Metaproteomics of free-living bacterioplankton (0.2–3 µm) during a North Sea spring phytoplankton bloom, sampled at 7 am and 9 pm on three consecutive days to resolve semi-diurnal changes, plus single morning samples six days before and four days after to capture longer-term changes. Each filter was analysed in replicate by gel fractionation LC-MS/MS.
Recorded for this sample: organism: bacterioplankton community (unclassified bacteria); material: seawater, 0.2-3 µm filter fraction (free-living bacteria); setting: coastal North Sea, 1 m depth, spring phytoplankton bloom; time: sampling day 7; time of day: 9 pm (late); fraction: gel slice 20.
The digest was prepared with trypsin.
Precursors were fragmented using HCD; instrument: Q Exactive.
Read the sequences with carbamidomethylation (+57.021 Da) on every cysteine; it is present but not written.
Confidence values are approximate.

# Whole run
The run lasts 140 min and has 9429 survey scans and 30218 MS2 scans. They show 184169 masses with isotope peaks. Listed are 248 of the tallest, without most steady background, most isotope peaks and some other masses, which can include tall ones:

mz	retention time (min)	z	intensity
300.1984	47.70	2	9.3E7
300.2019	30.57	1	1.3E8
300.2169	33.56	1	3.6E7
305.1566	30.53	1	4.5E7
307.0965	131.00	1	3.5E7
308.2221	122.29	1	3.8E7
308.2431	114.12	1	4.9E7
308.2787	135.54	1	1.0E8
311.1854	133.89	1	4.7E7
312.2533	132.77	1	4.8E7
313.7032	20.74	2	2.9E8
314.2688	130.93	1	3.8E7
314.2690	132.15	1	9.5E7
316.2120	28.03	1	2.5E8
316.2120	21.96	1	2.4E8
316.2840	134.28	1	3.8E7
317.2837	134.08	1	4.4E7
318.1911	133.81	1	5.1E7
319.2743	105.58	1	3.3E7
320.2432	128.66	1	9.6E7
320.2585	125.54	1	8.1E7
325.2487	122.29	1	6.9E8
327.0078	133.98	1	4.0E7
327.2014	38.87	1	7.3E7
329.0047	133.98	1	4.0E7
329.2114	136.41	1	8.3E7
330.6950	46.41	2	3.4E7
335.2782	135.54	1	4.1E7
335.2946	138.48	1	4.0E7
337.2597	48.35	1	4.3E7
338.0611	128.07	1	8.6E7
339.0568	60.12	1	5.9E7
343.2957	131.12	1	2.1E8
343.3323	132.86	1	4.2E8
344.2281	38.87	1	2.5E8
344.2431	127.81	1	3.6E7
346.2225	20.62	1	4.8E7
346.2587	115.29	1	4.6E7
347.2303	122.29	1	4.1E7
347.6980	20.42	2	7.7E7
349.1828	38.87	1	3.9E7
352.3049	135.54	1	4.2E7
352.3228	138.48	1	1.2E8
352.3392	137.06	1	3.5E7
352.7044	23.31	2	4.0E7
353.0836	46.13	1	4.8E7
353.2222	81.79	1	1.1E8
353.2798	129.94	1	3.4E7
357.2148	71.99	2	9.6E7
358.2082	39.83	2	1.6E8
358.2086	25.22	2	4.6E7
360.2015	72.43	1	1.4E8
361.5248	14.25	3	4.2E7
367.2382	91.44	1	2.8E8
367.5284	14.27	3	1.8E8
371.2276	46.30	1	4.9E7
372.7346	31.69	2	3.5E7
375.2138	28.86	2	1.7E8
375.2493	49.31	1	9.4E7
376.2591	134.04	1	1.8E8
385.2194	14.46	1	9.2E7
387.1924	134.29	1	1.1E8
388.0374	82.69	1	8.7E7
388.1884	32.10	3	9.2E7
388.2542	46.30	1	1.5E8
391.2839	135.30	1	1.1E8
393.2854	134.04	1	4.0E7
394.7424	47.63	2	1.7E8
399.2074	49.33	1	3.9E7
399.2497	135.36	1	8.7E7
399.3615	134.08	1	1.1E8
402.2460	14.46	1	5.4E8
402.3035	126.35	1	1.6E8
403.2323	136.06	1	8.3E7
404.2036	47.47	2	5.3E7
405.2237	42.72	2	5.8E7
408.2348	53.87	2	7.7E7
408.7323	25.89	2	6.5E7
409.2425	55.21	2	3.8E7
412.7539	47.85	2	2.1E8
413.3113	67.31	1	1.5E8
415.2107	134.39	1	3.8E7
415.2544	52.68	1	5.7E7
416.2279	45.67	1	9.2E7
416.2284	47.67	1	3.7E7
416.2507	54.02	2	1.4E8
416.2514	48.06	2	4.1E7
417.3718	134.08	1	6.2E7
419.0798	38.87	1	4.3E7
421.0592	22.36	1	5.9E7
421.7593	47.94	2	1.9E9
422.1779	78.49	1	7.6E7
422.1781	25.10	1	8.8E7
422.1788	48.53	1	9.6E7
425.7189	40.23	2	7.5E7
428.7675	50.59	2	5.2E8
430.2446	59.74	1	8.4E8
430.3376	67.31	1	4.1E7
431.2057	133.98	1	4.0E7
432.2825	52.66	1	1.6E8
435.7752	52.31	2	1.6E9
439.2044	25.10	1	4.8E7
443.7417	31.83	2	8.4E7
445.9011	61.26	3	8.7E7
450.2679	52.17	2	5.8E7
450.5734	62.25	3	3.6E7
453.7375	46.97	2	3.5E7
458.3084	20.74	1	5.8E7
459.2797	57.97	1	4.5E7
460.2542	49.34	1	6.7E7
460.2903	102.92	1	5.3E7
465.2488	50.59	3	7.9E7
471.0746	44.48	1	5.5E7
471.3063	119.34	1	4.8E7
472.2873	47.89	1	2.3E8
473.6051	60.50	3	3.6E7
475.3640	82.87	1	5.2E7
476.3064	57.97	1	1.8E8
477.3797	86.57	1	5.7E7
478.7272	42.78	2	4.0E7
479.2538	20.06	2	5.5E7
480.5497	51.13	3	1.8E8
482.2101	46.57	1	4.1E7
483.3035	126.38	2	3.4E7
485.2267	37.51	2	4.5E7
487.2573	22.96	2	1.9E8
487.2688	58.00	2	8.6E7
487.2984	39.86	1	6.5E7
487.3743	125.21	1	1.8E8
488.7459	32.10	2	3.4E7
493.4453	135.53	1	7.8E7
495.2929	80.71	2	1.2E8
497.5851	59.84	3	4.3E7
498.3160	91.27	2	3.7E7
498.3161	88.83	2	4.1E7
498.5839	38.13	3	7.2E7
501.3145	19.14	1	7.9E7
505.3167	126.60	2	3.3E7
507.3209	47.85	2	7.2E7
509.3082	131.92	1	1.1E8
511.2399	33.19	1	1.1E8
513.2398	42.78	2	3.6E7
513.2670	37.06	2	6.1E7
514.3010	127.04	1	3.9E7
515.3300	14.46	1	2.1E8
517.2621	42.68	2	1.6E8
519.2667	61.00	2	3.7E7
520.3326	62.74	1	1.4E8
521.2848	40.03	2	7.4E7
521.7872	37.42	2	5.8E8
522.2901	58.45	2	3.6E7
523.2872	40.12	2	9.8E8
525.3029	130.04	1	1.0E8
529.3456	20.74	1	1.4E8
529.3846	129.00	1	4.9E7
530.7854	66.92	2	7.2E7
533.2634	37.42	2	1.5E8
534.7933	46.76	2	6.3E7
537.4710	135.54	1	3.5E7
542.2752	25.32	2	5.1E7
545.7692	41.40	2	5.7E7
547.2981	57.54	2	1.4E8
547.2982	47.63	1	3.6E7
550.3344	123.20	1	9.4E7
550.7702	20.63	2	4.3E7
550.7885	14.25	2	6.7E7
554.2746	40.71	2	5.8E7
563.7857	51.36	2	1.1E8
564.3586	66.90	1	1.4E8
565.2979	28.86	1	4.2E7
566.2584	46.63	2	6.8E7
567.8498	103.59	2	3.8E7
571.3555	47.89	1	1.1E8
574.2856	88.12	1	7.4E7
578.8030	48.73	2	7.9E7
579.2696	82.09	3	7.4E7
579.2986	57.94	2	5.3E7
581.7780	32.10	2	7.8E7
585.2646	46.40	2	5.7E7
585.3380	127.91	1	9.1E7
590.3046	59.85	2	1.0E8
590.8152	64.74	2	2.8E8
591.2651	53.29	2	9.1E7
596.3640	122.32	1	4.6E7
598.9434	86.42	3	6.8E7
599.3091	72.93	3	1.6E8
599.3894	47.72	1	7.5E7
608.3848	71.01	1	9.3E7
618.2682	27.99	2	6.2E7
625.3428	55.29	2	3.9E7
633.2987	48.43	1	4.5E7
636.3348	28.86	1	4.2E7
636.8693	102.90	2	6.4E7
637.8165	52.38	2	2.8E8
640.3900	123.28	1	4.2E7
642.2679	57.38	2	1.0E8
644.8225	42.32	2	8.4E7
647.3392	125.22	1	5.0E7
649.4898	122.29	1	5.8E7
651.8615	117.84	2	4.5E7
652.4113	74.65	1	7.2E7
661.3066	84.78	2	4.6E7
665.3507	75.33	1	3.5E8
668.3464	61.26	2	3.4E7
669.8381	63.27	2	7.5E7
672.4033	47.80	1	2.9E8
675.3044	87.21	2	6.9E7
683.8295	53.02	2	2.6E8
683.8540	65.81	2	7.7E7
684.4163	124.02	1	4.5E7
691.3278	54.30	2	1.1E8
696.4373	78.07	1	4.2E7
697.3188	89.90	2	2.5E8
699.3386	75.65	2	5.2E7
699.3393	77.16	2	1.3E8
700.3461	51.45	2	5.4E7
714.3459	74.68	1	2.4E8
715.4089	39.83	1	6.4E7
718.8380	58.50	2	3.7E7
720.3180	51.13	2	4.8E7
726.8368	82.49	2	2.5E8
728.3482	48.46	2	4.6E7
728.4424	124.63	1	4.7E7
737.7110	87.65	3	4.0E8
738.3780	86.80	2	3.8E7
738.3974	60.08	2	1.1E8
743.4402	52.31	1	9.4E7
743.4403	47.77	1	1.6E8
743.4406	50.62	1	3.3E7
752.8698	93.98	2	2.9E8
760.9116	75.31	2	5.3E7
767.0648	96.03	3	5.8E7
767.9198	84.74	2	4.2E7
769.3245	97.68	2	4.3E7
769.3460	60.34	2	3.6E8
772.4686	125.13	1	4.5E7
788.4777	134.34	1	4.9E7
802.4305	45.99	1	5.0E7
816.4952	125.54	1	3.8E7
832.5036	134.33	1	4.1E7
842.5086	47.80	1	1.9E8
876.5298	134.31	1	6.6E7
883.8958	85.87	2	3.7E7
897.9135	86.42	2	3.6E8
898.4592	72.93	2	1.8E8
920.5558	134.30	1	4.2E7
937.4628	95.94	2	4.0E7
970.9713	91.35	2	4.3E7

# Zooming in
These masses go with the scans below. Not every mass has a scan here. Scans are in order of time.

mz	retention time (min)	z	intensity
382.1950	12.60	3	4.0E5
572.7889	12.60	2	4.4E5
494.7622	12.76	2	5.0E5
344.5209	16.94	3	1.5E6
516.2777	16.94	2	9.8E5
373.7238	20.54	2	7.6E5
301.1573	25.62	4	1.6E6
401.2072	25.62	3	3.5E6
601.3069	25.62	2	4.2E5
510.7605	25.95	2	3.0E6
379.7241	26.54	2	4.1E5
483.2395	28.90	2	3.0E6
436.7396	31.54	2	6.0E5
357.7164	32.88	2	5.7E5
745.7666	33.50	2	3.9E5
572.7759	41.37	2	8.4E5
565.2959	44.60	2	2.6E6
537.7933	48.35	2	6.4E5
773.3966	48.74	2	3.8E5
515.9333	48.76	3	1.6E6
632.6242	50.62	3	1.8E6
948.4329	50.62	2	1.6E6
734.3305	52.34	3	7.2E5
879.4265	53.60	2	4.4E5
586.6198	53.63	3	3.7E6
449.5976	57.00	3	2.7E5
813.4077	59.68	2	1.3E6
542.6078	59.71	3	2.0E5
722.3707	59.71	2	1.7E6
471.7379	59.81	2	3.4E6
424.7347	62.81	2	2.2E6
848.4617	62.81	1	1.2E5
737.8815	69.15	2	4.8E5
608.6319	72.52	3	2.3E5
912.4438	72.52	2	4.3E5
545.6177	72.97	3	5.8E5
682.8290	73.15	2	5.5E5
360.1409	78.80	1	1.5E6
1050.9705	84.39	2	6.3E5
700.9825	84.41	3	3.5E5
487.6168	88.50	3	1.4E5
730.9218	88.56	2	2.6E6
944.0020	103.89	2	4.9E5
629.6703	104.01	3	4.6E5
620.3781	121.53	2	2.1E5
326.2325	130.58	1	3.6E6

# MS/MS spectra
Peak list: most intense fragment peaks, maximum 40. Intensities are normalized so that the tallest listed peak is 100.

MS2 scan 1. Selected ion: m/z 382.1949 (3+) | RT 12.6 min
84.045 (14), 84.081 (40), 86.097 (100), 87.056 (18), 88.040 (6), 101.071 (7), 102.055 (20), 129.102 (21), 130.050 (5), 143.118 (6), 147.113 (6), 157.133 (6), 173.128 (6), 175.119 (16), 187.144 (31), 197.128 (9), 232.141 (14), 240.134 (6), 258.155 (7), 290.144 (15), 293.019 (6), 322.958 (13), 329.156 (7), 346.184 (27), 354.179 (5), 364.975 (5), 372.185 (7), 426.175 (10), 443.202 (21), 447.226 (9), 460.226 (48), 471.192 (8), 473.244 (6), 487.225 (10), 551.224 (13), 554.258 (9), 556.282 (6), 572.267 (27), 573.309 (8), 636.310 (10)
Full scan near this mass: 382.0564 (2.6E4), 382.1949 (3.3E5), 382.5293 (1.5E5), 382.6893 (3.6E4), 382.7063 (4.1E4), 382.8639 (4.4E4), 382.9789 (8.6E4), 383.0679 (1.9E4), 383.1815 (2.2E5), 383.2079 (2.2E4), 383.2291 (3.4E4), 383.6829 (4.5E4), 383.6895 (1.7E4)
Fragment ions: 175.119 (y_1 +R); 232.141 (y_2 +G); 346.184 (y_3 +N); 460.226 (y_4 +N); 573.309 (y_5 +L); 372.185 (b_3 +KQD); 572.267 (b_5 +AE); 329.156 (y_3-NH3); 443.202 (y_4-NH3); 556.282 (y_5-NH3); 240.134 (b_2-NH3); 354.179 (b_3-H2O); 554.258 (b_5-H2O); 84.045 (imm. E-H2O); 84.081 (imm. K-NH3); 86.097 (imm. L/I); 87.056 (imm. N); 88.040 (imm. D); 101.071 (imm. Q); 102.055 (imm. E)
Peptide: KQDAELNNGR
Match probability: 0.99
Also possible: n/a

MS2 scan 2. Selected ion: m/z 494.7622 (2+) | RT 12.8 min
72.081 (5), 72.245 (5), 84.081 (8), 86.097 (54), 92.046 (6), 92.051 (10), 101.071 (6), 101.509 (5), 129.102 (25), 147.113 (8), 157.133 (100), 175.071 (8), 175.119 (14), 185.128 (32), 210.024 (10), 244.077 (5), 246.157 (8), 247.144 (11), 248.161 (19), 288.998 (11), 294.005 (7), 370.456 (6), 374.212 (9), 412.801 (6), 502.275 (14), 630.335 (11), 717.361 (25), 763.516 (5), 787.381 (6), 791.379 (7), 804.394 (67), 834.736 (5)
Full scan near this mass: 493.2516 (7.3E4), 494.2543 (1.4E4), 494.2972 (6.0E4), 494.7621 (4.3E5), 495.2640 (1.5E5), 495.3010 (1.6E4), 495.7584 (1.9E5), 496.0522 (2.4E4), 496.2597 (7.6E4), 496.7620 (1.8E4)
Fragment ions: 175.119 (y_1 +R); 246.157 (y_2 +A); 374.212 (y_3 +Q); 502.275 (y_4 +Q); 630.335 (y_5 +Q); 717.361 (y_6 +S); 804.394 (y_7 +S); 185.128 (b_2 +AL); 787.381 (y_7-NH3); 157.133 (a_2); 175.071 (internal-SS); 86.097 (imm. L/I); 101.071 (imm. Q)
Peptide: ALSSQQQAR
Match probability: 0.99
Also possible: n/a

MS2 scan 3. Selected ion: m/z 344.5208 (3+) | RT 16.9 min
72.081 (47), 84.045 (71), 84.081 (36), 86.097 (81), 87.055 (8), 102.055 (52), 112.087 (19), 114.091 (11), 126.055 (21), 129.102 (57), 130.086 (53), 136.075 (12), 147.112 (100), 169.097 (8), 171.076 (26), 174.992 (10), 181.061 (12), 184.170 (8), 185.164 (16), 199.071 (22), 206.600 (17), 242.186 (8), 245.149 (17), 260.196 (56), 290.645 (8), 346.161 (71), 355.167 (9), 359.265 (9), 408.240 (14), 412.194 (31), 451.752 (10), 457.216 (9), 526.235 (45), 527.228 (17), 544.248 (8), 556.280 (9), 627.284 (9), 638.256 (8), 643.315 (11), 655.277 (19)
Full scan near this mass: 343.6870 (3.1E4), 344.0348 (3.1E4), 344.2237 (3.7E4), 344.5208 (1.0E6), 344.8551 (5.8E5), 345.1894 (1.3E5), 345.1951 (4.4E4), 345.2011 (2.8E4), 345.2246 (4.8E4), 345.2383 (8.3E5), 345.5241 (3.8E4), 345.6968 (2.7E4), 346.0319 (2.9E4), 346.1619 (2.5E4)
Fragment ions: 147.112 (y_1 +K); 260.196 (y_2 +I); 359.265 (y_3 +V); 408.240 (y_7++); 451.752 (y_8++ +S); 544.248 (b_5); 129.102 (y_1-H2O); 130.086 (y_1-NH3); 242.186 (y_2-H2O); 199.071 (b_2-H2O); 412.194 (b_4-H2O); 206.600 (b_4-H2O++); 526.235 (b_5-H2O); 655.277 (b_6-H2O); 102.055 (a_1); 457.216 (internal-GRNE); 72.081 (imm. V); 84.045 (imm. E-H2O); 84.081 (imm. K-NH3); 86.097 (imm. L/I); 87.055 (imm. N); 112.087 (imm. R-NH3)
Peptide: ESGRNEVIK
Match probability: 0.98
Also possible: n/a

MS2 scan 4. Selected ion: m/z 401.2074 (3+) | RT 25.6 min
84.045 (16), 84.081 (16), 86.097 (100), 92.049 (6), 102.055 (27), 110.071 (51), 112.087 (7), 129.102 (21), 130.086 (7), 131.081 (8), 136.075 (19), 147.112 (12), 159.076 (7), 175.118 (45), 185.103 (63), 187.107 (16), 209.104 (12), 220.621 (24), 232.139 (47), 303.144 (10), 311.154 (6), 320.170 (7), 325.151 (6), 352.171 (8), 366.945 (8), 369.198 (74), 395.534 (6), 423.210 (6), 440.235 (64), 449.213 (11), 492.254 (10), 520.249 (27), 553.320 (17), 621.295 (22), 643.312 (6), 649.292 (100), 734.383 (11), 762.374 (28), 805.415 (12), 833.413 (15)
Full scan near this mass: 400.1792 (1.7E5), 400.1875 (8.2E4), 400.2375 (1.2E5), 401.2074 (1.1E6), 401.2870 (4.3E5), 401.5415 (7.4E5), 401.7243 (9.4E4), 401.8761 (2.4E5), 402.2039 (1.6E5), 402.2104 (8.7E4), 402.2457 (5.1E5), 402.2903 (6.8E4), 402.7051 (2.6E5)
Fragment ions: 175.118 (y_1 +R); 232.139 (y_2 +G); 369.198 (y_3 +H); 185.103 (y_3++); 440.235 (y_4 +A); 220.621 (y_4++); 553.320 (y_5 +L); 320.170 (b_2 +YR); 449.213 (b_3 +E); 520.249 (b_4 +A); 649.292 (b_5 +E); 325.151 (b_5++); 762.374 (b_6 +L); 833.413 (b_7 +A); 352.171 (y_3-NH3); 423.210 (y_4-NH3); 303.144 (b_2-NH3); 492.254 (a_4); 621.295 (a_5); 734.383 (a_6); 805.415 (a_7); 395.534 (precursor-NH3+++); 209.104 (internal-AH); 84.045 (imm. E-H2O); 86.097 (imm. L/I); 102.055 (imm. E); 110.071 (imm. H); 112.087 (imm. R-NH3); 136.075 (imm. Y)
Peptide: YREAELAHGR
Match probability: 0.99
Also possible: n/a

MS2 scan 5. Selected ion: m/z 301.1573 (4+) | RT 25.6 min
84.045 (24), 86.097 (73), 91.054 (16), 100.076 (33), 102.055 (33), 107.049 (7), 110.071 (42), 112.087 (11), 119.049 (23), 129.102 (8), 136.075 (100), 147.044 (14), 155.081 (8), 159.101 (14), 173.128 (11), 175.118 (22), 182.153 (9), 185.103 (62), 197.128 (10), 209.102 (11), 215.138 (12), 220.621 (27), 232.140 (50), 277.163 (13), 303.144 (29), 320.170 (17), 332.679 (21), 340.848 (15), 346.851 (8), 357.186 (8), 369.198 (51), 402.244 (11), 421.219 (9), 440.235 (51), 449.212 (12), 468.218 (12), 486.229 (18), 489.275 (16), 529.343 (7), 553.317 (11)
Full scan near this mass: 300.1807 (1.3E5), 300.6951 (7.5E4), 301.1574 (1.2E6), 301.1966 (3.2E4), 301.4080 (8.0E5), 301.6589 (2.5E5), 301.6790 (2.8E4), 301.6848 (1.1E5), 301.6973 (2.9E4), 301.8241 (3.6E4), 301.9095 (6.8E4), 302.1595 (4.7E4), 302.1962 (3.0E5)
The same neutral mass as scan 4, in a different charge state and at about the same time. Shared peaks include scan 4's b_3, y_1, y_2, y_3, y_3++, y_4, y_4++ and y_5.
Fragment ions: 175.118 (y_1 +R); 232.140 (y_2 +G); 369.198 (y_3 +H); 185.103 (y_3++); 440.235 (y_4 +A); 220.621 (y_4++); 553.317 (y_5 +L); 277.163 (y_5++); 346.851 (y_9+++); 320.170 (b_2 +YR); 449.212 (b_3 +E); 332.679 (y_6-H2O++); 303.144 (b_2-NH3); 421.219 (a_3); 209.102 (internal-AH); 357.186 (internal-REA); 486.229 (internal-REAE); 84.045 (imm. E-H2O); 86.097 (imm. L/I); 102.055 (imm. E); 110.071 (imm. H); 112.087 (imm. R-NH3); 136.075 (imm. Y)
Peptide: YREAELAHGR
Match probability: 0.99
Also possible: n/a

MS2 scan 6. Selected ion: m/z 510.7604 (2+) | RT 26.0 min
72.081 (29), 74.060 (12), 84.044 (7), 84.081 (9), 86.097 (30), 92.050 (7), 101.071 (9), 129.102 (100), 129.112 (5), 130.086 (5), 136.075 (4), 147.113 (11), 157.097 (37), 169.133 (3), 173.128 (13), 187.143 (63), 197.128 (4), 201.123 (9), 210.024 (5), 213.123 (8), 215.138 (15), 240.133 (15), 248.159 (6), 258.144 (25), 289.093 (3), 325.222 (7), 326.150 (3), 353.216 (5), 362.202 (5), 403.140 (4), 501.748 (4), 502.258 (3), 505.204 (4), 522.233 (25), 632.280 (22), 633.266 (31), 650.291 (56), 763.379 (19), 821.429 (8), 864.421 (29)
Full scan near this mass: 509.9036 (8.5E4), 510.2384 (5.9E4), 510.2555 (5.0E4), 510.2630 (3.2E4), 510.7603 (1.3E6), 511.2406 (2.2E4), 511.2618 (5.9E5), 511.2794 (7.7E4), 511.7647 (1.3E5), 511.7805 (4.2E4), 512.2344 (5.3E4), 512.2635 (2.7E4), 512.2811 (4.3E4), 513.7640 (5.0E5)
Fragment ions: 147.113 (y_1 +K); 248.159 (y_2 +T); 362.202 (y_3 +N); 522.233 (y_4 +C); 650.291 (y_5 +Q); 763.379 (y_6 +I); 864.421 (y_7 +T); 157.097 (b_2 +GV); 258.144 (b_3 +T); 130.086 (y_1-NH3); 505.204 (y_4-NH3); 632.280 (y_5-H2O); 633.266 (y_5-NH3); 240.133 (b_3-H2O); 353.216 (b_4-H2O); 129.102 (a_2); 173.128 (internal-VT-CO); 187.143 (internal-TI-CO); 197.128 (internal-TI-H2O); 201.123 (internal-VT); 215.138 (internal-TI); 289.093 (internal-QC); 403.140 (internal-QCN); 72.081 (imm. V); 74.060 (imm. T); 84.044 (imm. Q-NH3); 84.081 (imm. K-NH3); 86.097 (imm. L/I); 101.071 (imm. Q)
Peptide: GVTIQCNTK
Match probability: 0.99
Also possible: n/a

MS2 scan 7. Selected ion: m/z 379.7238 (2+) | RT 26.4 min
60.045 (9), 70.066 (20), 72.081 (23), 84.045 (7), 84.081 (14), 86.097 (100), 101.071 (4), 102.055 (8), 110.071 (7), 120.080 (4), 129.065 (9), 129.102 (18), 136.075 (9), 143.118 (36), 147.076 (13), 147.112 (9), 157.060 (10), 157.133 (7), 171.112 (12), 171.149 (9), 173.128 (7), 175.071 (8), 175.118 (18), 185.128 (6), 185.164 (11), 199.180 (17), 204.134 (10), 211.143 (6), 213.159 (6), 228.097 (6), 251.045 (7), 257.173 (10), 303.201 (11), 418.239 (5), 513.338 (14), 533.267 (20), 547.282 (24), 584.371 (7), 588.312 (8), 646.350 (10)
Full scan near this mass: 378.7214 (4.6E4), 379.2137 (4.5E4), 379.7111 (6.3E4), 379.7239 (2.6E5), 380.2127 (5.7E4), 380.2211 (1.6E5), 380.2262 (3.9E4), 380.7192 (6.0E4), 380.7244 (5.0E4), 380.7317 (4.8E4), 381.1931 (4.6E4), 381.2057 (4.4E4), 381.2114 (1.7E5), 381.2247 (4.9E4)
Fragment ions: 147.112 (y_1 +K); 204.134 (y_2 +G); 303.201 (y_3 +V); 513.338 (y_5 +PL); 257.173 (y_5++); 584.371 (y_6 +A); 175.071 (b_2 +SS); 129.102 (y_1-H2O); 157.060 (b_2-H2O); 228.097 (b_3-H2O); 60.045 (a_1); 147.076 (a_2); 185.164 (internal-LV-CO); 211.143 (internal-PL); 213.159 (internal-LV); 70.066 (imm. P); 72.081 (imm. V); 84.081 (imm. K-NH3); 86.097 (imm. L/I)
Peptide: SSAPLVGK
Match probability: 0.99
Also possible: n/a

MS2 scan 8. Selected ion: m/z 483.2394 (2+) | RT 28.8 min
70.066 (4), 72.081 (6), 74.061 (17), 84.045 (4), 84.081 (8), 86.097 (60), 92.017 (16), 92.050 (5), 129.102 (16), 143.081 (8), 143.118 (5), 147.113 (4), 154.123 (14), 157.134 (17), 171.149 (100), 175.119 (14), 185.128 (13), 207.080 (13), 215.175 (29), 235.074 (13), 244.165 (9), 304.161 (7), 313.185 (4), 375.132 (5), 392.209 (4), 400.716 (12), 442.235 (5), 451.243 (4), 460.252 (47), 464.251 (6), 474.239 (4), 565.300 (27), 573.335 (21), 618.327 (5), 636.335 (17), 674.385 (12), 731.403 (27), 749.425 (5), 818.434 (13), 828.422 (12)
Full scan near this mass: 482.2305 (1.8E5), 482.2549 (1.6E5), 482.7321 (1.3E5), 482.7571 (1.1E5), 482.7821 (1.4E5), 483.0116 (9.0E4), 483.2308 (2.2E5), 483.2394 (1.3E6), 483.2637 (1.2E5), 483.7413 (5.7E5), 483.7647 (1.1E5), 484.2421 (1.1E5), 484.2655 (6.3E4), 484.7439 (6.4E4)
Fragment ions: nothing assigned
Peptide: unknown

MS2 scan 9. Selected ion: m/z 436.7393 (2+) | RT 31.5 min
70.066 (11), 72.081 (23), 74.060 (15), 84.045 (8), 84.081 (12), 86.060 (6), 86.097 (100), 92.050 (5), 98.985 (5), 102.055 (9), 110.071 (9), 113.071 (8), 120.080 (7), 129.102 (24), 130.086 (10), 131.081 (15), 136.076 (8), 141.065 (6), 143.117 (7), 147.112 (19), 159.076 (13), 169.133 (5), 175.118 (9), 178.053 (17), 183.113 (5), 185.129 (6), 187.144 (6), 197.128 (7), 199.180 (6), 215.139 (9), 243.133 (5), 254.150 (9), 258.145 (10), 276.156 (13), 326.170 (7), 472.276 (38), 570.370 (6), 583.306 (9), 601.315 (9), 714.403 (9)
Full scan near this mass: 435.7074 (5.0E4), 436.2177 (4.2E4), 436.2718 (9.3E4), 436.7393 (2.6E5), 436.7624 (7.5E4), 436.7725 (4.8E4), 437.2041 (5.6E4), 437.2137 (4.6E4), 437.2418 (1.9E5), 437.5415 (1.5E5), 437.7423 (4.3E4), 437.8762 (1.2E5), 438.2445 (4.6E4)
Fragment ions: 147.112 (y_1 +K); 276.156 (y_2 +E); 472.276 (y_4 +PV); 601.315 (y_5 +E); 714.403 (y_6 +L); 159.076 (b_2 +GT); 129.102 (y_1-H2O); 130.086 (y_1-NH3); 258.145 (y_2-H2O); 583.306 (y_5-H2O); 141.065 (b_2-H2O); 254.150 (b_3-H2O); 131.081 (a_2); 169.133 (internal-PV-CO); 187.144 (internal-TL-CO); 197.128 (internal-PV); 215.139 (internal-TL); 243.133 (internal-LE); 326.170 (internal-EPV); 70.066 (imm. P); 72.081 (imm. V); 74.060 (imm. T); 84.045 (imm. E-H2O); 84.081 (imm. K-NH3); 86.097 (imm. L/I); 102.055 (imm. E)
Peptide: GTLEPVEK
Match probability: 0.90
Also possible: n/a

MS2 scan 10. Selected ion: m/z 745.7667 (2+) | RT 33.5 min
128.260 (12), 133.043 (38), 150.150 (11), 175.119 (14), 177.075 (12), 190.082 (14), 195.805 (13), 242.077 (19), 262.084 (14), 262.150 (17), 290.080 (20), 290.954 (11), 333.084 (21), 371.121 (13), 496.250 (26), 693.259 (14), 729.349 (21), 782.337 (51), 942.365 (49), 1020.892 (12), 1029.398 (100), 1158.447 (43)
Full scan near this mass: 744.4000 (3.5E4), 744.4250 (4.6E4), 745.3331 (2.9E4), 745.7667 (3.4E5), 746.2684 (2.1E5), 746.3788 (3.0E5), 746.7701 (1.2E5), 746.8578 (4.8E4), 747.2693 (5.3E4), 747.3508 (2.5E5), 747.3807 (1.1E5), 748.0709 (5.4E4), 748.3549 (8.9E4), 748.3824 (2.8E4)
Fragment ions: 175.119 (y_1 +R); 262.150 (y_2 +S); 496.250 (y_4 +SF); 782.337 (y_7 +GND); 942.365 (y_8 +C); 1029.398 (y_9 +S); 1158.447 (y_10 +E); 333.084 (b_3 +DGC); 262.084 (internal-CE-CO); 290.080 (internal-CE); 133.043 (imm. C(cam))
Peptide: DGCESCGNDSFSR
Match probability: 0.99
Also possible: n/a

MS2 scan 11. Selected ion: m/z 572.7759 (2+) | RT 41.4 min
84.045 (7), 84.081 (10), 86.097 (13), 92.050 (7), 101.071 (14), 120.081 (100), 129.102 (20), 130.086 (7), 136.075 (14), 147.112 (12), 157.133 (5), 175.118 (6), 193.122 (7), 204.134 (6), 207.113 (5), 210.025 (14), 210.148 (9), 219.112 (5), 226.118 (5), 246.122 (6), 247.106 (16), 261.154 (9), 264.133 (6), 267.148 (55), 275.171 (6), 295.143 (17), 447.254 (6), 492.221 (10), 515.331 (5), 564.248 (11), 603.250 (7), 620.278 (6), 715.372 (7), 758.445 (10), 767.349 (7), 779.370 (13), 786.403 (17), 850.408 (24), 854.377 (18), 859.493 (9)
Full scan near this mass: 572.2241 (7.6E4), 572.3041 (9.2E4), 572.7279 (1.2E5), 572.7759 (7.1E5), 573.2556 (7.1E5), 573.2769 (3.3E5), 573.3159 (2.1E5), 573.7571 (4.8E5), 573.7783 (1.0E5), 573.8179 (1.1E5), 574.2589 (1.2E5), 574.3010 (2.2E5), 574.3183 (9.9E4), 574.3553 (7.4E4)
Fragment ions: 147.112 (y_1 +K); 204.134 (y_2 +G); 275.171 (y_3 +A); 447.254 (y_5 +TA); 779.370 (y_8 +GQM[Oxidation]); 850.408 (y_9 +A); 295.143 (b_2 +FF); 129.102 (y_1-H2O); 130.086 (y_1-NH3); 715.372 (y_8-CH4SO); 786.403 (y_9-CH4SO); 267.148 (a_2); 219.112 (internal-FA); 84.045 (imm. Q-NH3); 84.081 (imm. K-NH3); 101.071 (imm. Q); 120.081 (imm. F)
Peptide: FFAGQM[Oxidation]TAAGK
Match probability: 0.99
Also possible: n/a

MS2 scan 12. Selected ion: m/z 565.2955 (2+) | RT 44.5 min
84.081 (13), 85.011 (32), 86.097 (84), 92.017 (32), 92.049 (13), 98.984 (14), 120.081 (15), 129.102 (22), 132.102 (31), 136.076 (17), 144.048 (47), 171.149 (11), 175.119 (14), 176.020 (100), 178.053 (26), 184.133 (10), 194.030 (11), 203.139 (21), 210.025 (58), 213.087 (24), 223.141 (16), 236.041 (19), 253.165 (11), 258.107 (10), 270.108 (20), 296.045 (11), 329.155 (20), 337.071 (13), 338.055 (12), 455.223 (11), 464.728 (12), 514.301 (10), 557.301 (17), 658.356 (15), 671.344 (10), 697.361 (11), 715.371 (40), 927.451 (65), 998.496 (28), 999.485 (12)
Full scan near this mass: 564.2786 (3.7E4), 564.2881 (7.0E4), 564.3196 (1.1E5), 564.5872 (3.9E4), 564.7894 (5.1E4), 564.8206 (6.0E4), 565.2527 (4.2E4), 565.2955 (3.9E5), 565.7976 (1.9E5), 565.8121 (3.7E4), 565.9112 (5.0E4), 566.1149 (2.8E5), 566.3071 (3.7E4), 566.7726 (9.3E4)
Fragment ions: 132.102 (y_1 +I); 203.139 (y_2 +A); 557.301 (b_5); 658.356 (b_6 +T); 715.371 (b_7 +G); 927.451 (b_9 +PD); 998.496 (b_10 +A); 253.165 (b_2-NH3); 697.361 (b_7-H2O); 455.223 (b_9-H2O++); 270.108 (internal-GPD); 86.097 (imm. L/I)
Peptide: IRTGETGPDAI
Match probability: 0.99
Also possible: n/a

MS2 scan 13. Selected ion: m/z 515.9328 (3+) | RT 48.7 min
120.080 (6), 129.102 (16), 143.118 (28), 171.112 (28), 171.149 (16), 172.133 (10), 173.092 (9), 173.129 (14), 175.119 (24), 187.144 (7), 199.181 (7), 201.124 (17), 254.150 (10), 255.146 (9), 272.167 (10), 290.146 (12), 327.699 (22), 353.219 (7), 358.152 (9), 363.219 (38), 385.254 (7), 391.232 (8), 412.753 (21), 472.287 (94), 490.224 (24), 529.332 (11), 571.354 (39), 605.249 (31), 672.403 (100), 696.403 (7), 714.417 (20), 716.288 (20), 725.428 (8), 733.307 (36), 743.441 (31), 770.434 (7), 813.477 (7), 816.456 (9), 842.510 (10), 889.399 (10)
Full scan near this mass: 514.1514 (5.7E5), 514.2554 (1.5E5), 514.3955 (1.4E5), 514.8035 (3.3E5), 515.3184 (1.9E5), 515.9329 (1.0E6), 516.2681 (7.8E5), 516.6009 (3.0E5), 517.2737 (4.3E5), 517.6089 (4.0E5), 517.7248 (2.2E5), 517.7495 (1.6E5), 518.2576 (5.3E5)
Fragment ions: 175.119 (y_1 +R); 290.146 (y_2 +D); 490.224 (y_4 +AE); 605.249 (y_5 +D); 733.307 (y_6 +Q); 889.399 (y_8 +GV); 529.332 (b_5); 714.417 (b_7 +QG); 813.477 (b_8 +V); 716.288 (y_6-NH3); 358.152 (y_6-H2O++); 696.403 (b_7-H2O)
Peptide: KTSIVQGVQDAEDR
Match probability: 0.99
Also possible: n/a

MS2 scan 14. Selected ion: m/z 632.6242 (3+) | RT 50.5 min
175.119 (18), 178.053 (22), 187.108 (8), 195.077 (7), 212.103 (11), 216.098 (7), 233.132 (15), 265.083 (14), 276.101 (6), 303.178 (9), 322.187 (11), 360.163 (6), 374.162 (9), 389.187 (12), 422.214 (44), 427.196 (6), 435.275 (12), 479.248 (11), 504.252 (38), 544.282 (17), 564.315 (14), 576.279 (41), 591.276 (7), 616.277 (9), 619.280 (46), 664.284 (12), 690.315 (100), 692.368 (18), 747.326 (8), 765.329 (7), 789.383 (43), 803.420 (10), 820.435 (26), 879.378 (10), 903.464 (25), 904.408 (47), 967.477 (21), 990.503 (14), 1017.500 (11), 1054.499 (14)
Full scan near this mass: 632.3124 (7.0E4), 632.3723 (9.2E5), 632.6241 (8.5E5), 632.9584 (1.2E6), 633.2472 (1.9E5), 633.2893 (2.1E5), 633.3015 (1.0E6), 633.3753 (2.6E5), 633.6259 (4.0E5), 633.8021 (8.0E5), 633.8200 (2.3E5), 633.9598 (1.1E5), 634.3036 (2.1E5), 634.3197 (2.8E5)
Fragment ions: 175.119 (y_1 +R); 303.178 (y_3 +GA); 504.252 (y_5 +NS); 619.280 (y_6 +D); 690.315 (y_7 +A); 789.383 (y_8 +V); 904.408 (y_9 +D); 1017.500 (y_10 +L); 389.187 (b_3 +M[Oxidation]IQ); 664.284 (b_5 +M[Oxidation]Q); 765.329 (b_6 +T); 879.378 (b_7 +N); 747.326 (b_6-H2O); 233.132 (a_2); 216.098 (internal-TN); 276.101 (internal-QM[Oxidation])
Peptide: M[Oxidation]IQM[Oxidation]QTNLDVADNSGAR
Match probability: 0.99
Also possible: n/a

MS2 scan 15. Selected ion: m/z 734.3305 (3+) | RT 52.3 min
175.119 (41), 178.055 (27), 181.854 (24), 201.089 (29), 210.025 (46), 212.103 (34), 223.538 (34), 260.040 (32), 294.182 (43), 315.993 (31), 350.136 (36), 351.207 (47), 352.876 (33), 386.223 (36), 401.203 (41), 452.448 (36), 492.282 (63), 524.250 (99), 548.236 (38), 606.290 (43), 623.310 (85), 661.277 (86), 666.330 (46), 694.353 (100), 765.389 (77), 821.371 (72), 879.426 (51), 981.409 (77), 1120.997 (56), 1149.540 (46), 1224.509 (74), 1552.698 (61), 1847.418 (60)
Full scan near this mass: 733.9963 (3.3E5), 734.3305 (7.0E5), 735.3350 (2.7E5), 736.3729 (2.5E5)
Fragment ions: 606.290 (y_5); 821.371 (y_7 +TN); 981.409 (y_8 +C); 1224.509 (y_10 +NE); 661.277 (y_11++ +P); 524.250 (b_5); 623.310 (b_6 +V); 694.353 (b_7 +A); 765.389 (b_8 +A); 879.426 (b_9 +N); 212.103 (internal-NP)
Peptide: AHDSLVAANPNECTNCGELK via the M+1 peak
Match probability: 0.90
Also possible: n/a

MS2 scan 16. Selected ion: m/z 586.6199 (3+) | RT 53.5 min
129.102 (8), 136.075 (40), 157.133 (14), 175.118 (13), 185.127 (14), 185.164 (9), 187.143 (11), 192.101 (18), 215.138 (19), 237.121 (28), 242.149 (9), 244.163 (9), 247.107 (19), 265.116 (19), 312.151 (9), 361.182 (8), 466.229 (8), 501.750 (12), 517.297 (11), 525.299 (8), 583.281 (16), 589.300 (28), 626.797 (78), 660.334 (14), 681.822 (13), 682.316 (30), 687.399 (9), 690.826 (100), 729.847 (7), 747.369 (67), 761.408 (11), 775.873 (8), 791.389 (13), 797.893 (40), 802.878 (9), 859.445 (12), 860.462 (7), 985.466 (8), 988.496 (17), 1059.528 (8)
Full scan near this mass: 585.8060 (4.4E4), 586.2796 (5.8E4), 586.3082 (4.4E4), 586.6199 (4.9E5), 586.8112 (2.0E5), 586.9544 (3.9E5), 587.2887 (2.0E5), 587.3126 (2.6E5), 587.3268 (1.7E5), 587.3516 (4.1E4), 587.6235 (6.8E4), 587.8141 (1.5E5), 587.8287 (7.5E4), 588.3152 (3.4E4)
Fragment ions: 175.118 (y_1 +R); 361.182 (y_3 +GE); 466.229 (y_8++); 501.750 (y_9++ +A); 583.281 (y_10++ +Y); 626.797 (y_11++ +S); 690.826 (y_12++ +Q); 747.369 (y_13++ +I); 797.893 (y_14++ +T); 265.116 (b_2 +YT); 985.466 (y_9-NH3); 681.822 (y_12-H2O++); 682.316 (y_12-NH3++); 247.107 (b_2-H2O); 237.121 (a_2); 187.143 (internal-TI-CO); 215.138 (internal-TI); 242.149 (internal-IQ); 136.075 (imm. Y)
Peptide: YTIQSYASTRPEGER
Match probability: 0.99
Also possible: n/a

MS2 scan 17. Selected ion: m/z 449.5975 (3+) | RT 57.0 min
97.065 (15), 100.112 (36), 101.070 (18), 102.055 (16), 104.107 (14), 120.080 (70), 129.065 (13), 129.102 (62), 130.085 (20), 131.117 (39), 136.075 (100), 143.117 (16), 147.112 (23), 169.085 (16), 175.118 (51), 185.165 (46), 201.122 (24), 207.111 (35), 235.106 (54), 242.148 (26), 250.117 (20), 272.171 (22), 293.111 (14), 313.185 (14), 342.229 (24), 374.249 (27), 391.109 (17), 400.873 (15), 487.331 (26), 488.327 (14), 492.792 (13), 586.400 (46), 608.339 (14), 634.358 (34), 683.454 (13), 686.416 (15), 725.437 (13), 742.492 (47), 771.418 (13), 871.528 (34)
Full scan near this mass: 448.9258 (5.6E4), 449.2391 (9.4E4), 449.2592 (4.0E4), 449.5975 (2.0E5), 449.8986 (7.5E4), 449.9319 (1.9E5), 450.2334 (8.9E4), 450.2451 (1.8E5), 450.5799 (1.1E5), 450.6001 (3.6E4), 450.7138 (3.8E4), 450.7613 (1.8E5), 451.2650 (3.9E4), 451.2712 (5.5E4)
Fragment ions: 175.118 (y_1 +R); 374.249 (y_3 +AK); 487.331 (y_4 +I); 586.400 (y_5 +V); 742.492 (y_7 +GV); 871.528 (y_8 +E); 242.148 (b_2 +LQ); 313.185 (b_3 +A); 608.339 (y_11-H2O++); 101.070 (imm. Q); 102.055 (imm. E); 136.075 (imm. Y)
Peptide: LQAYEGVVIAKR
Match probability: 0.99
Also possible: n/a

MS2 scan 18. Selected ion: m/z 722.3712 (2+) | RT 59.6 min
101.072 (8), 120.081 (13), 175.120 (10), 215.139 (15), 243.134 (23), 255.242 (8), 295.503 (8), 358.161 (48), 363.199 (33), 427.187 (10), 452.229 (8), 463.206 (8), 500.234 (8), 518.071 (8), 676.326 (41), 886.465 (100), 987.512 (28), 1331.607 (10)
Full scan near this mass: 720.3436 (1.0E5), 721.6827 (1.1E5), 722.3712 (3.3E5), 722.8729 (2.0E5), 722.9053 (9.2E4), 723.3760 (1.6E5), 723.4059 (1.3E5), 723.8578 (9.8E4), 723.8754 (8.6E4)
Fragment ions: 175.120 (y_1 +R); 363.199 (y_3 +ST); 676.326 (y_6 +PTD); 886.465 (y_8 +PI); 987.512 (y_9 +T); 243.134 (b_2 +IE); 358.161 (b_3 +D); 215.139 (a_2)
Peptide: IEDVTPIPTDSTR
Match probability: 0.99
Also possible: n/a

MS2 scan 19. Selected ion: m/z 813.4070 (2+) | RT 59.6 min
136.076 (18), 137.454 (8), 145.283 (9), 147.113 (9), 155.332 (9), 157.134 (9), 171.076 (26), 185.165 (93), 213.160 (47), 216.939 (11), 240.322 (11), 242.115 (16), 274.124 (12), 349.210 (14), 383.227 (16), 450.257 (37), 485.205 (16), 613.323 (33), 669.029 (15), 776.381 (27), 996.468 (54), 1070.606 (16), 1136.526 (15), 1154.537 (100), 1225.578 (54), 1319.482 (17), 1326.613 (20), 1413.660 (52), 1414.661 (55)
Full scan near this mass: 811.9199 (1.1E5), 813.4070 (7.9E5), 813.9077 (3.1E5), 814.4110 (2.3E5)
Fragment ions: 147.113 (y_1 +K); 349.210 (y_3 +TT); 450.257 (y_4 +T); 613.323 (y_5 +Y); 776.381 (y_6 +Y); 996.468 (y_8 +GY); 1154.537 (y_10 +GT); 1225.578 (y_11 +A); 1326.613 (y_12 +T); 1413.660 (y_13 +S); 213.160 (b_2 +LV); 1136.526 (y_10-H2O); 383.227 (b_4-H2O); 185.165 (a_2); 485.205 (internal-TGYY); 136.076 (imm. Y); 1414.661 (y_13 M+1)
Peptide: LVSTAGTGYYYTTTK
Match probability: 0.99
Also possible: n/a

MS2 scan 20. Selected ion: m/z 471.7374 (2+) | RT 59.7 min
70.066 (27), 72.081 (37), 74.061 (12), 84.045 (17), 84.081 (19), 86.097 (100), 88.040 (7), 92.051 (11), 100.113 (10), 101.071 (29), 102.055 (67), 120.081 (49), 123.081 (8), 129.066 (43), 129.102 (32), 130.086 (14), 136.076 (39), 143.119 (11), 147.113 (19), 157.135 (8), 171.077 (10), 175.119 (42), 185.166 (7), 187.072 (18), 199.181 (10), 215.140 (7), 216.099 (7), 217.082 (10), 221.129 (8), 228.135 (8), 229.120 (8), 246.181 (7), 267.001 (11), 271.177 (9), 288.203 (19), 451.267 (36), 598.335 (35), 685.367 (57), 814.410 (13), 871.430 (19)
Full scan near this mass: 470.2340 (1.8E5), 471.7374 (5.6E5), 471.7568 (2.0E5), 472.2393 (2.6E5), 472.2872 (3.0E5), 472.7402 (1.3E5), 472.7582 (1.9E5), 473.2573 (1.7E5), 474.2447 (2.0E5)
Fragment ions: 175.119 (y_1 +R); 288.203 (y_2 +L); 451.267 (y_3 +Y); 598.335 (y_4 +F); 685.367 (y_5 +S); 814.410 (y_6 +E); 871.430 (y_7 +G); 129.066 (b_2 +AG); 271.177 (y_2-NH3); 101.071 (a_2); 187.072 (internal-GE); 217.082 (internal-ES); 84.045 (imm. E-H2O); 86.097 (imm. L/I); 102.055 (imm. E); 120.081 (imm. F); 136.076 (imm. Y)
Peptide: AGESFYLR
Match probability: 0.99
Also possible: n/a

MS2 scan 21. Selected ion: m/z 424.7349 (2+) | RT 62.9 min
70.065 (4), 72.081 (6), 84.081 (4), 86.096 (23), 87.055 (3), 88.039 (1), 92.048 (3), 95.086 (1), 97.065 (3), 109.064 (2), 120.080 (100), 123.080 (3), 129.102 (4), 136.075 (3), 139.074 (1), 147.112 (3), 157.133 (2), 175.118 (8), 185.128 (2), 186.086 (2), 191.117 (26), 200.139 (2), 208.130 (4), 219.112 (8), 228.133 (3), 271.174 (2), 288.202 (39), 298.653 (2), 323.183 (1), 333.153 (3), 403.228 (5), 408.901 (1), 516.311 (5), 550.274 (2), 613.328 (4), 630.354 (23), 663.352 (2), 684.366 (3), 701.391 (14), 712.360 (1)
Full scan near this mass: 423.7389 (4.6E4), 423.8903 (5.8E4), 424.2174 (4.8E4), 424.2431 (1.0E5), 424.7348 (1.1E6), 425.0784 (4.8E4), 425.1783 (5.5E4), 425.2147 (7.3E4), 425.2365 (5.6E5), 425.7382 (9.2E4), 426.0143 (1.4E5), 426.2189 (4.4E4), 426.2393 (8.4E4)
Fragment ions: 175.118 (y_1 +R); 288.202 (y_2 +I); 403.228 (y_3 +D); 516.311 (y_4 +L); 630.354 (y_5 +N); 701.391 (y_6 +A); 219.112 (b_2 +FA); 333.153 (b_3 +N); 271.174 (y_2-NH3); 613.328 (y_5-NH3); 684.366 (y_6-NH3); 191.117 (a_2); 186.086 (internal-AN); 200.139 (internal-NL-CO); 228.133 (internal-NL); 86.096 (imm. L/I); 87.055 (imm. N); 88.039 (imm. D); 120.080 (imm. F)
Peptide: FANLDIR
Match probability: 0.99
Also possible: n/a

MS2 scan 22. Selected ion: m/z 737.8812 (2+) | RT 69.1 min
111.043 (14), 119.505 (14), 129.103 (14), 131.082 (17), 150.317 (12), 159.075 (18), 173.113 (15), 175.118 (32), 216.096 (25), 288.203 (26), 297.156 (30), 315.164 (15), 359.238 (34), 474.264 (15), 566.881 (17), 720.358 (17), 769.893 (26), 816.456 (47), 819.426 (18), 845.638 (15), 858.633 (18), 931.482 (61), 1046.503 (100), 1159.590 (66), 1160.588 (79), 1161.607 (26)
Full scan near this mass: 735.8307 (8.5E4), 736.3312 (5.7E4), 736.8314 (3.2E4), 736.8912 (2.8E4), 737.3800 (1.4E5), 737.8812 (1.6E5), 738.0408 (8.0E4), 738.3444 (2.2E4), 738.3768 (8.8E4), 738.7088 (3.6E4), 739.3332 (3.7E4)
Fragment ions: 175.118 (y_1 +R); 288.203 (y_2 +I); 359.238 (y_3 +A); 474.264 (y_4 +D); 816.456 (y_7 +TQL); 931.482 (y_8 +D); 1046.503 (y_9 +D); 1159.590 (y_10 +L); 315.164 (b_3 +VSQ); 297.156 (b_3-H2O); 216.096 (internal-SQ); 1160.588 (y_10 M+1)
Peptide: VSQLDDTQLDAIR via the M+1 peak
Match probability: 0.99
Also possible: n/a

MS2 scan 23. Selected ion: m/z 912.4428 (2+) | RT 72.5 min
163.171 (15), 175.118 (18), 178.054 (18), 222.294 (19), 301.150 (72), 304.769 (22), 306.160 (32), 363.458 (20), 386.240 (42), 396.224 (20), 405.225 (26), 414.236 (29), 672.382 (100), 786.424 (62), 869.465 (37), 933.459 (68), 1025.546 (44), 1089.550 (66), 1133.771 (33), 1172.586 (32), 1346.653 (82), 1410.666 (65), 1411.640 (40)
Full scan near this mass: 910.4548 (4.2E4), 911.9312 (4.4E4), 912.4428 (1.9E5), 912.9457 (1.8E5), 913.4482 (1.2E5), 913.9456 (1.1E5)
Fragment ions: 175.118 (y_1 +R); 306.160 (y_2 +M); 405.225 (y_3 +V); 672.382 (y_6 +PGL); 786.424 (y_7 +N); 933.459 (y_8 +M[Oxidation]); 1089.550 (y_10 +GV); 1410.666 (y_13 +SSM[Oxidation]); 301.150 (b_4); 414.236 (b_5 +I); 869.465 (y_8-CH4SO); 1025.546 (y_10-CH4SO); 1172.586 (y_11-CH4SO); 1346.653 (y_13-CH4SO); 396.224 (b_5-H2O); 386.240 (a_5)
Peptide: SGVGISSM[Oxidation]GVM[Oxidation]NPGLVMR
Match probability: 0.99
Also possible: n/a

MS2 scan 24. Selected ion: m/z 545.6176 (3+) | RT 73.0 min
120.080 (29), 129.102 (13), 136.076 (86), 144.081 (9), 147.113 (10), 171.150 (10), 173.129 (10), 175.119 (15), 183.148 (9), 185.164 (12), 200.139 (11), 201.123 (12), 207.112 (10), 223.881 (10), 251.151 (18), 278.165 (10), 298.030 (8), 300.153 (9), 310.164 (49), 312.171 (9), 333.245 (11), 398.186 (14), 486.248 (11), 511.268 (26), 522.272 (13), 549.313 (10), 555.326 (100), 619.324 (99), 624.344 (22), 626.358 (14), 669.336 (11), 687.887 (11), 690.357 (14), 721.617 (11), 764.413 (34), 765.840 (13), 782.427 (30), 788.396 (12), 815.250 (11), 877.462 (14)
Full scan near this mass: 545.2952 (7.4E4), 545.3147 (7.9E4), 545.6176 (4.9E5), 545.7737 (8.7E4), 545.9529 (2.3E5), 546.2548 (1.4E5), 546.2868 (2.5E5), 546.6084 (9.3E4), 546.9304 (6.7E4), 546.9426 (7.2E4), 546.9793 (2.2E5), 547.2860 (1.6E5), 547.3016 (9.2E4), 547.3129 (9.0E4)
Fragment ions: 175.119 (y_1 +R); 522.272 (y_4 +LM[Oxidation]S); 619.324 (y_5 +P); 310.164 (y_5++); 690.357 (y_6 +A); 251.151 (b_2 +LH); 398.186 (b_3 +M[Oxidation]); 511.268 (b_4 +L); 624.344 (b_5 +I); 782.427 (b_7 +SA); 555.326 (y_5-CH4SO); 278.165 (y_5-CH4SO++); 626.358 (y_6-CH4SO); 764.413 (b_7-H2O); 173.129 (internal-IS-CO); 201.123 (internal-IS); 136.076 (imm. Y)
Peptide: LHM[Oxidation]LISAYAPLM[Oxidation]SR
Match probability: 0.99
Also possible: n/a

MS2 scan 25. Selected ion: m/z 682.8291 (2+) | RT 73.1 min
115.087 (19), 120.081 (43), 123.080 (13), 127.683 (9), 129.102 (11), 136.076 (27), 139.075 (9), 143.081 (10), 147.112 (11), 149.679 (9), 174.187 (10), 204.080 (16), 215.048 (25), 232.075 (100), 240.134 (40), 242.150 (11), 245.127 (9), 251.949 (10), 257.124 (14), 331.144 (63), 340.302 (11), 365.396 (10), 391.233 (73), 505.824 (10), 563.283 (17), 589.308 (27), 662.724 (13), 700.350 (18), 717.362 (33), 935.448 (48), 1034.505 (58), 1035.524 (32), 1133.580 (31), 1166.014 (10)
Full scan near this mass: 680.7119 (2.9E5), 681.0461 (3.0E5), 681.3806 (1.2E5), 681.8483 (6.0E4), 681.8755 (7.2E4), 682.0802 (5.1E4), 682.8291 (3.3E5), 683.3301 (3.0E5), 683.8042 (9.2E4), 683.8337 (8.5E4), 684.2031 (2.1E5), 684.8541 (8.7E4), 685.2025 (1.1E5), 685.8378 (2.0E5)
Fragment ions: 147.112 (y_1 +K); 391.233 (y_3 +PF); 563.283 (y_5 +GD); 935.448 (y_9); 1034.505 (y_10 +V); 1133.580 (y_11 +V); 232.075 (b_2 +AC); 331.144 (b_3 +V); 129.102 (y_1-H2O); 204.080 (a_2); 245.127 (internal-PF); 120.081 (imm. F)
Peptide: ACVVGDTVGDPFK
Match probability: 0.99
Also possible: n/a

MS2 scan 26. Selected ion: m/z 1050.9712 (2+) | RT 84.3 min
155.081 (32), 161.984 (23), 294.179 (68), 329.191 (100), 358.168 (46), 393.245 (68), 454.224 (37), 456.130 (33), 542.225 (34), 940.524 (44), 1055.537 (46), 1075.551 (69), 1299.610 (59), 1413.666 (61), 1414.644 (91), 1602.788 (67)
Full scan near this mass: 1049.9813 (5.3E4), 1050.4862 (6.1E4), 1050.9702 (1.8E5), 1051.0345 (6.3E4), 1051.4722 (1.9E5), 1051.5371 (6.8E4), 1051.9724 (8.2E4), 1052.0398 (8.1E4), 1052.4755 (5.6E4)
Fragment ions: 294.179 (y_2 +FK); 393.245 (y_3 +V); 940.524 (y_8); 1055.537 (y_9 +D); 1299.610 (y_11 +DE); 1413.666 (y_12 +N); 358.168 (b_4); 155.081 (b_2-H2O); 542.225 (b_6-NH3)
Peptide: ATANSNENDEDYDGLVVFK
Match probability: 0.90
Also possible: n/a

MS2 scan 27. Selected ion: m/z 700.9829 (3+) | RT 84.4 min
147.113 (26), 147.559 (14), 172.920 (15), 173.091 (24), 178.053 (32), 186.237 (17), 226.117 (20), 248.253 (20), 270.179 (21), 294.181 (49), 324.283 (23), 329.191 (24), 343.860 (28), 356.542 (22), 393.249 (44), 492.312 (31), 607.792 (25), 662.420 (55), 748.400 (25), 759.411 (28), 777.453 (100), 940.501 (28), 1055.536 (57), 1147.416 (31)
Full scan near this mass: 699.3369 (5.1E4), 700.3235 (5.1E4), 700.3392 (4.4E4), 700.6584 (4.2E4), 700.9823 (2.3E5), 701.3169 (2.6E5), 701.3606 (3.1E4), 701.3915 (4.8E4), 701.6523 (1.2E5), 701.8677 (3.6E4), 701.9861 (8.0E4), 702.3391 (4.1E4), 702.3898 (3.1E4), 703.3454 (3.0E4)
Same neutral mass as scan 26, at another charge and at about the same time. The peaks in common include that scan's y_2, y_3 and y_9.
Fragment ions: 147.113 (y_1 +K); 294.181 (y_2 +F); 393.249 (y_3 +V); 492.312 (y_4 +V); 662.420 (y_6 +GL); 777.453 (y_7 +D); 940.501 (y_8 +Y); 1055.536 (y_9 +D); 173.091 (b_2 +AT); 226.117 (b_3-H2O); 270.179 (internal-GLV)
Peptide: ATANSNENDEDYDGLVVFK
Match probability: 0.99
Also possible: n/a

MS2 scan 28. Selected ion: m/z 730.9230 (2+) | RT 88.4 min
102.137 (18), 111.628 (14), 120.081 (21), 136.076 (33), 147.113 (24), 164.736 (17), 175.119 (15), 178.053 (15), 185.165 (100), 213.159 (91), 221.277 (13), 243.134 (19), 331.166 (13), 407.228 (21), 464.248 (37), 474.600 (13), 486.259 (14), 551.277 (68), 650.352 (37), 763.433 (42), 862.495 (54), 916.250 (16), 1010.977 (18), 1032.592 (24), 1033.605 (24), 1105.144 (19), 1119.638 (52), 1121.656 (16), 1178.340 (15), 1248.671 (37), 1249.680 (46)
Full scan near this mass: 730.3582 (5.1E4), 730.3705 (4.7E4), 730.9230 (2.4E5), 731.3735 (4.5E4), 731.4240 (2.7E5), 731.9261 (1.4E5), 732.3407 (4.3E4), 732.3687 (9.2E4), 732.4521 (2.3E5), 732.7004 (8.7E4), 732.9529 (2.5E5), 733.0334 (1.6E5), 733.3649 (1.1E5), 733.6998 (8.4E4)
Fragment ions: 147.113 (y_1 +K); 407.228 (y_3 +PY); 464.248 (y_4 +G); 551.277 (y_5 +S); 650.352 (y_6 +V); 763.433 (y_7 +L); 862.495 (y_8 +V); 1032.592 (y_10 +GL); 1119.638 (y_11 +S); 1248.671 (y_12 +E); 213.159 (b_2 +VL); 486.259 (b_5 +ESG); 185.165 (a_2); 243.134 (internal-LE); 136.076 (imm. Y); 1249.680 (y_12 M+1)
Peptide: VLESGLVLVSGPYK
Match probability: 0.99
Also possible: n/a

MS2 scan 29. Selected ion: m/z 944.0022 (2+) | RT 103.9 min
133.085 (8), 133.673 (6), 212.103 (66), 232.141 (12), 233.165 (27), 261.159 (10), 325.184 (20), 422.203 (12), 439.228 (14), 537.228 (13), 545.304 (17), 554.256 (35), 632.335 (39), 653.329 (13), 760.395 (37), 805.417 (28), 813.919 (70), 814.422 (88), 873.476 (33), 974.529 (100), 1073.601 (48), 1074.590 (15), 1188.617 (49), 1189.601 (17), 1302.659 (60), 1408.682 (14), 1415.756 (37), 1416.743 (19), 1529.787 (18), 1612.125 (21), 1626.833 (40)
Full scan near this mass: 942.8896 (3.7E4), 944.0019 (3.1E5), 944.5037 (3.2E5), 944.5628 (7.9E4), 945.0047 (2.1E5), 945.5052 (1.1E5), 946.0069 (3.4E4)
Fragment ions: 232.141 (y_2 +GR); 545.304 (y_5 +EAL); 632.335 (y_6 +S); 760.395 (y_7 +Q); 873.476 (y_8 +L); 974.529 (y_9 +T); 1073.601 (y_10 +V); 1188.617 (y_11 +D); 1302.659 (y_12 +N); 1415.756 (y_13 +L); 1529.787 (y_14 +N); 1626.833 (y_15 +P); 813.919 (y_15++); 261.159 (b_2 +FL); 805.417 (y_15-NH3++); 233.165 (a_2); 212.103 (internal-PN); 325.184 (internal-LPN); 439.228 (internal-PNLN); 554.256 (internal-PNLND); 814.422 (y_15++ M+1)
Peptide: FLPNLNDVTLQSEALGR
Match probability: 0.99
Also possible: n/a

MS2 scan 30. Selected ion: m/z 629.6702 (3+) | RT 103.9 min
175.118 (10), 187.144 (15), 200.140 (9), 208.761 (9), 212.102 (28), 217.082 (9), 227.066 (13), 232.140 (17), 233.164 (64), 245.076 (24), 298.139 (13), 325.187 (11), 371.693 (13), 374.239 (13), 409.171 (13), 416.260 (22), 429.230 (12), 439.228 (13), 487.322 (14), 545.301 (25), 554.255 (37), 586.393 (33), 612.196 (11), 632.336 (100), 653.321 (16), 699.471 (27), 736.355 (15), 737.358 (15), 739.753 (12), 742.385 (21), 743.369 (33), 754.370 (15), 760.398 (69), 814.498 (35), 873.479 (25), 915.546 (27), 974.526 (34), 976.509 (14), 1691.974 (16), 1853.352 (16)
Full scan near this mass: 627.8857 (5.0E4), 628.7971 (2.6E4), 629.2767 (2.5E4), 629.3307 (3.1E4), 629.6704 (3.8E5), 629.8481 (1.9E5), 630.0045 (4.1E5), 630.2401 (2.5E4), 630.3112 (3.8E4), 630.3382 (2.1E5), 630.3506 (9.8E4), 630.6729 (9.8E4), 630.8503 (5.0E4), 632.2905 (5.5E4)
The same neutral mass as scan 29, in a different charge state and at about the same time. The peaks in common include scan 29's y_2, y_5, y_6, y_7, y_8 and y_9.
Fragment ions: 175.118 (y_1 +R); 232.140 (y_2 +G); 416.260 (y_4 +AL); 545.301 (y_5 +E); 632.336 (y_6 +S); 760.398 (y_7 +Q); 873.479 (y_8 +L); 974.526 (y_9 +T); 742.385 (y_7-H2O); 743.369 (y_7-NH3); 371.693 (y_7-H2O++); 233.164 (a_2); 212.102 (internal-PN); 217.082 (internal-SE); 325.187 (internal-LPN); 429.230 (internal-DVTL); 439.228 (internal-PNLN); 554.255 (internal-PNLND); 653.321 (internal-PNLNDV)
Peptide: FLPNLNDVTLQSEALGR
Match probability: 0.99
Also possible: n/a

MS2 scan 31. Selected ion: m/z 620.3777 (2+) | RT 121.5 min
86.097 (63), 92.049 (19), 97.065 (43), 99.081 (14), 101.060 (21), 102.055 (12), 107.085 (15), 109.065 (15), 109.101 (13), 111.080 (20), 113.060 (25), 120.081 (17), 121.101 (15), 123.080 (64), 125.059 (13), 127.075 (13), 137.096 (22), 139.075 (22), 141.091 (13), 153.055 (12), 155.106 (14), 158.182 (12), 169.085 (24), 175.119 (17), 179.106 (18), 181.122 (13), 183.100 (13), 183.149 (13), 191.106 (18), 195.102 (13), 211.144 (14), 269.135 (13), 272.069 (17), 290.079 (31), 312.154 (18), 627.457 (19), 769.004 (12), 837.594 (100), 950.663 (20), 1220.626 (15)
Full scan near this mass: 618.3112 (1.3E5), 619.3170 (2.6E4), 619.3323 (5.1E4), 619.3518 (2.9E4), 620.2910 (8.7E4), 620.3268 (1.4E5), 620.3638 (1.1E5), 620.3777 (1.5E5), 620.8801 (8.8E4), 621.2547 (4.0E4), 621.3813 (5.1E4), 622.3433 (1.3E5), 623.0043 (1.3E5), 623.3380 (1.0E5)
Fragment ions: 175.119 (y_1 +R); 627.457 (y_5); 837.594 (y_7 +PL); 950.663 (y_8 +I); 290.079 (b_2 +EC); 272.069 (b_2-H2O); 102.055 (a_1); 86.097 (imm. L/I)
Peptide: ECIPLLLLIR
Match probability: 0.90
Also possible: n/a

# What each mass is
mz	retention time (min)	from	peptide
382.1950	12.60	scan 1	KQDAELNNGR
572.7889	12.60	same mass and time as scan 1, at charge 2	KQDAELNNGR
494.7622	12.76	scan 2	ALSSQQQAR
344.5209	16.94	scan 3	ESGRNEVIK
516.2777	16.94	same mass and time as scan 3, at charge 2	ESGRNEVIK
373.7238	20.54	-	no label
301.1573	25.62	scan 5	YREAELAHGR
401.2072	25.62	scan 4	YREAELAHGR
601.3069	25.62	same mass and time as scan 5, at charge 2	YREAELAHGR
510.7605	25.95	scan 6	GVTIQCNTK
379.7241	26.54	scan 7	SSAPLVGK
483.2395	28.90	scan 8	no label
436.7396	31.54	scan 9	GTLEPVEK
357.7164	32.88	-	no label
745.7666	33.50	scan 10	DGCESCGNDSFSR
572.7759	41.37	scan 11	FFAGQM[Oxidation]TAAGK
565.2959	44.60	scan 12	IRTGETGPDAI
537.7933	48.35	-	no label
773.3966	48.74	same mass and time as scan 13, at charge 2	KTSIVQGVQDAEDR
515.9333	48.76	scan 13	KTSIVQGVQDAEDR
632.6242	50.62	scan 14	M[Oxidation]IQM[Oxidation]QTNLDVADNSGAR
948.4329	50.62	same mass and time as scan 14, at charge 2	M[Oxidation]IQM[Oxidation]QTNLDVADNSGAR
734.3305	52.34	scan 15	AHDSLVAANPNECTNCGELK via the M+1 peak
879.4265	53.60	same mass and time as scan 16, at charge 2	YTIQSYASTRPEGER
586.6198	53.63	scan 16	YTIQSYASTRPEGER
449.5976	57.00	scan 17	LQAYEGVVIAKR
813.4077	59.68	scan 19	LVSTAGTGYYYTTTK
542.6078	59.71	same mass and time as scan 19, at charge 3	LVSTAGTGYYYTTTK
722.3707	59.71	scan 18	IEDVTPIPTDSTR
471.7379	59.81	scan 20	AGESFYLR
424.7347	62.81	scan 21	FANLDIR
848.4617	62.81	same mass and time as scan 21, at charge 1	FANLDIR
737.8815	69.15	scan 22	VSQLDDTQLDAIR via the M+1 peak
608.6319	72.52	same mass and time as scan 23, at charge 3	SGVGISSM[Oxidation]GVM[Oxidation]NPGLVMR
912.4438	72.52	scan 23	SGVGISSM[Oxidation]GVM[Oxidation]NPGLVMR
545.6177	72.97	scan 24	LHM[Oxidation]LISAYAPLM[Oxidation]SR
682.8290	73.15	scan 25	ACVVGDTVGDPFK
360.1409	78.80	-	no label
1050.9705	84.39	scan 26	ATANSNENDEDYDGLVVFK
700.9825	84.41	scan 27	ATANSNENDEDYDGLVVFK
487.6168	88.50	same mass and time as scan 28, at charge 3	VLESGLVLVSGPYK
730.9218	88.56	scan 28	VLESGLVLVSGPYK
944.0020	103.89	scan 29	FLPNLNDVTLQSEALGR
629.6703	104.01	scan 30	FLPNLNDVTLQSEALGR
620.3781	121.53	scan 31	ECIPLLLLIR
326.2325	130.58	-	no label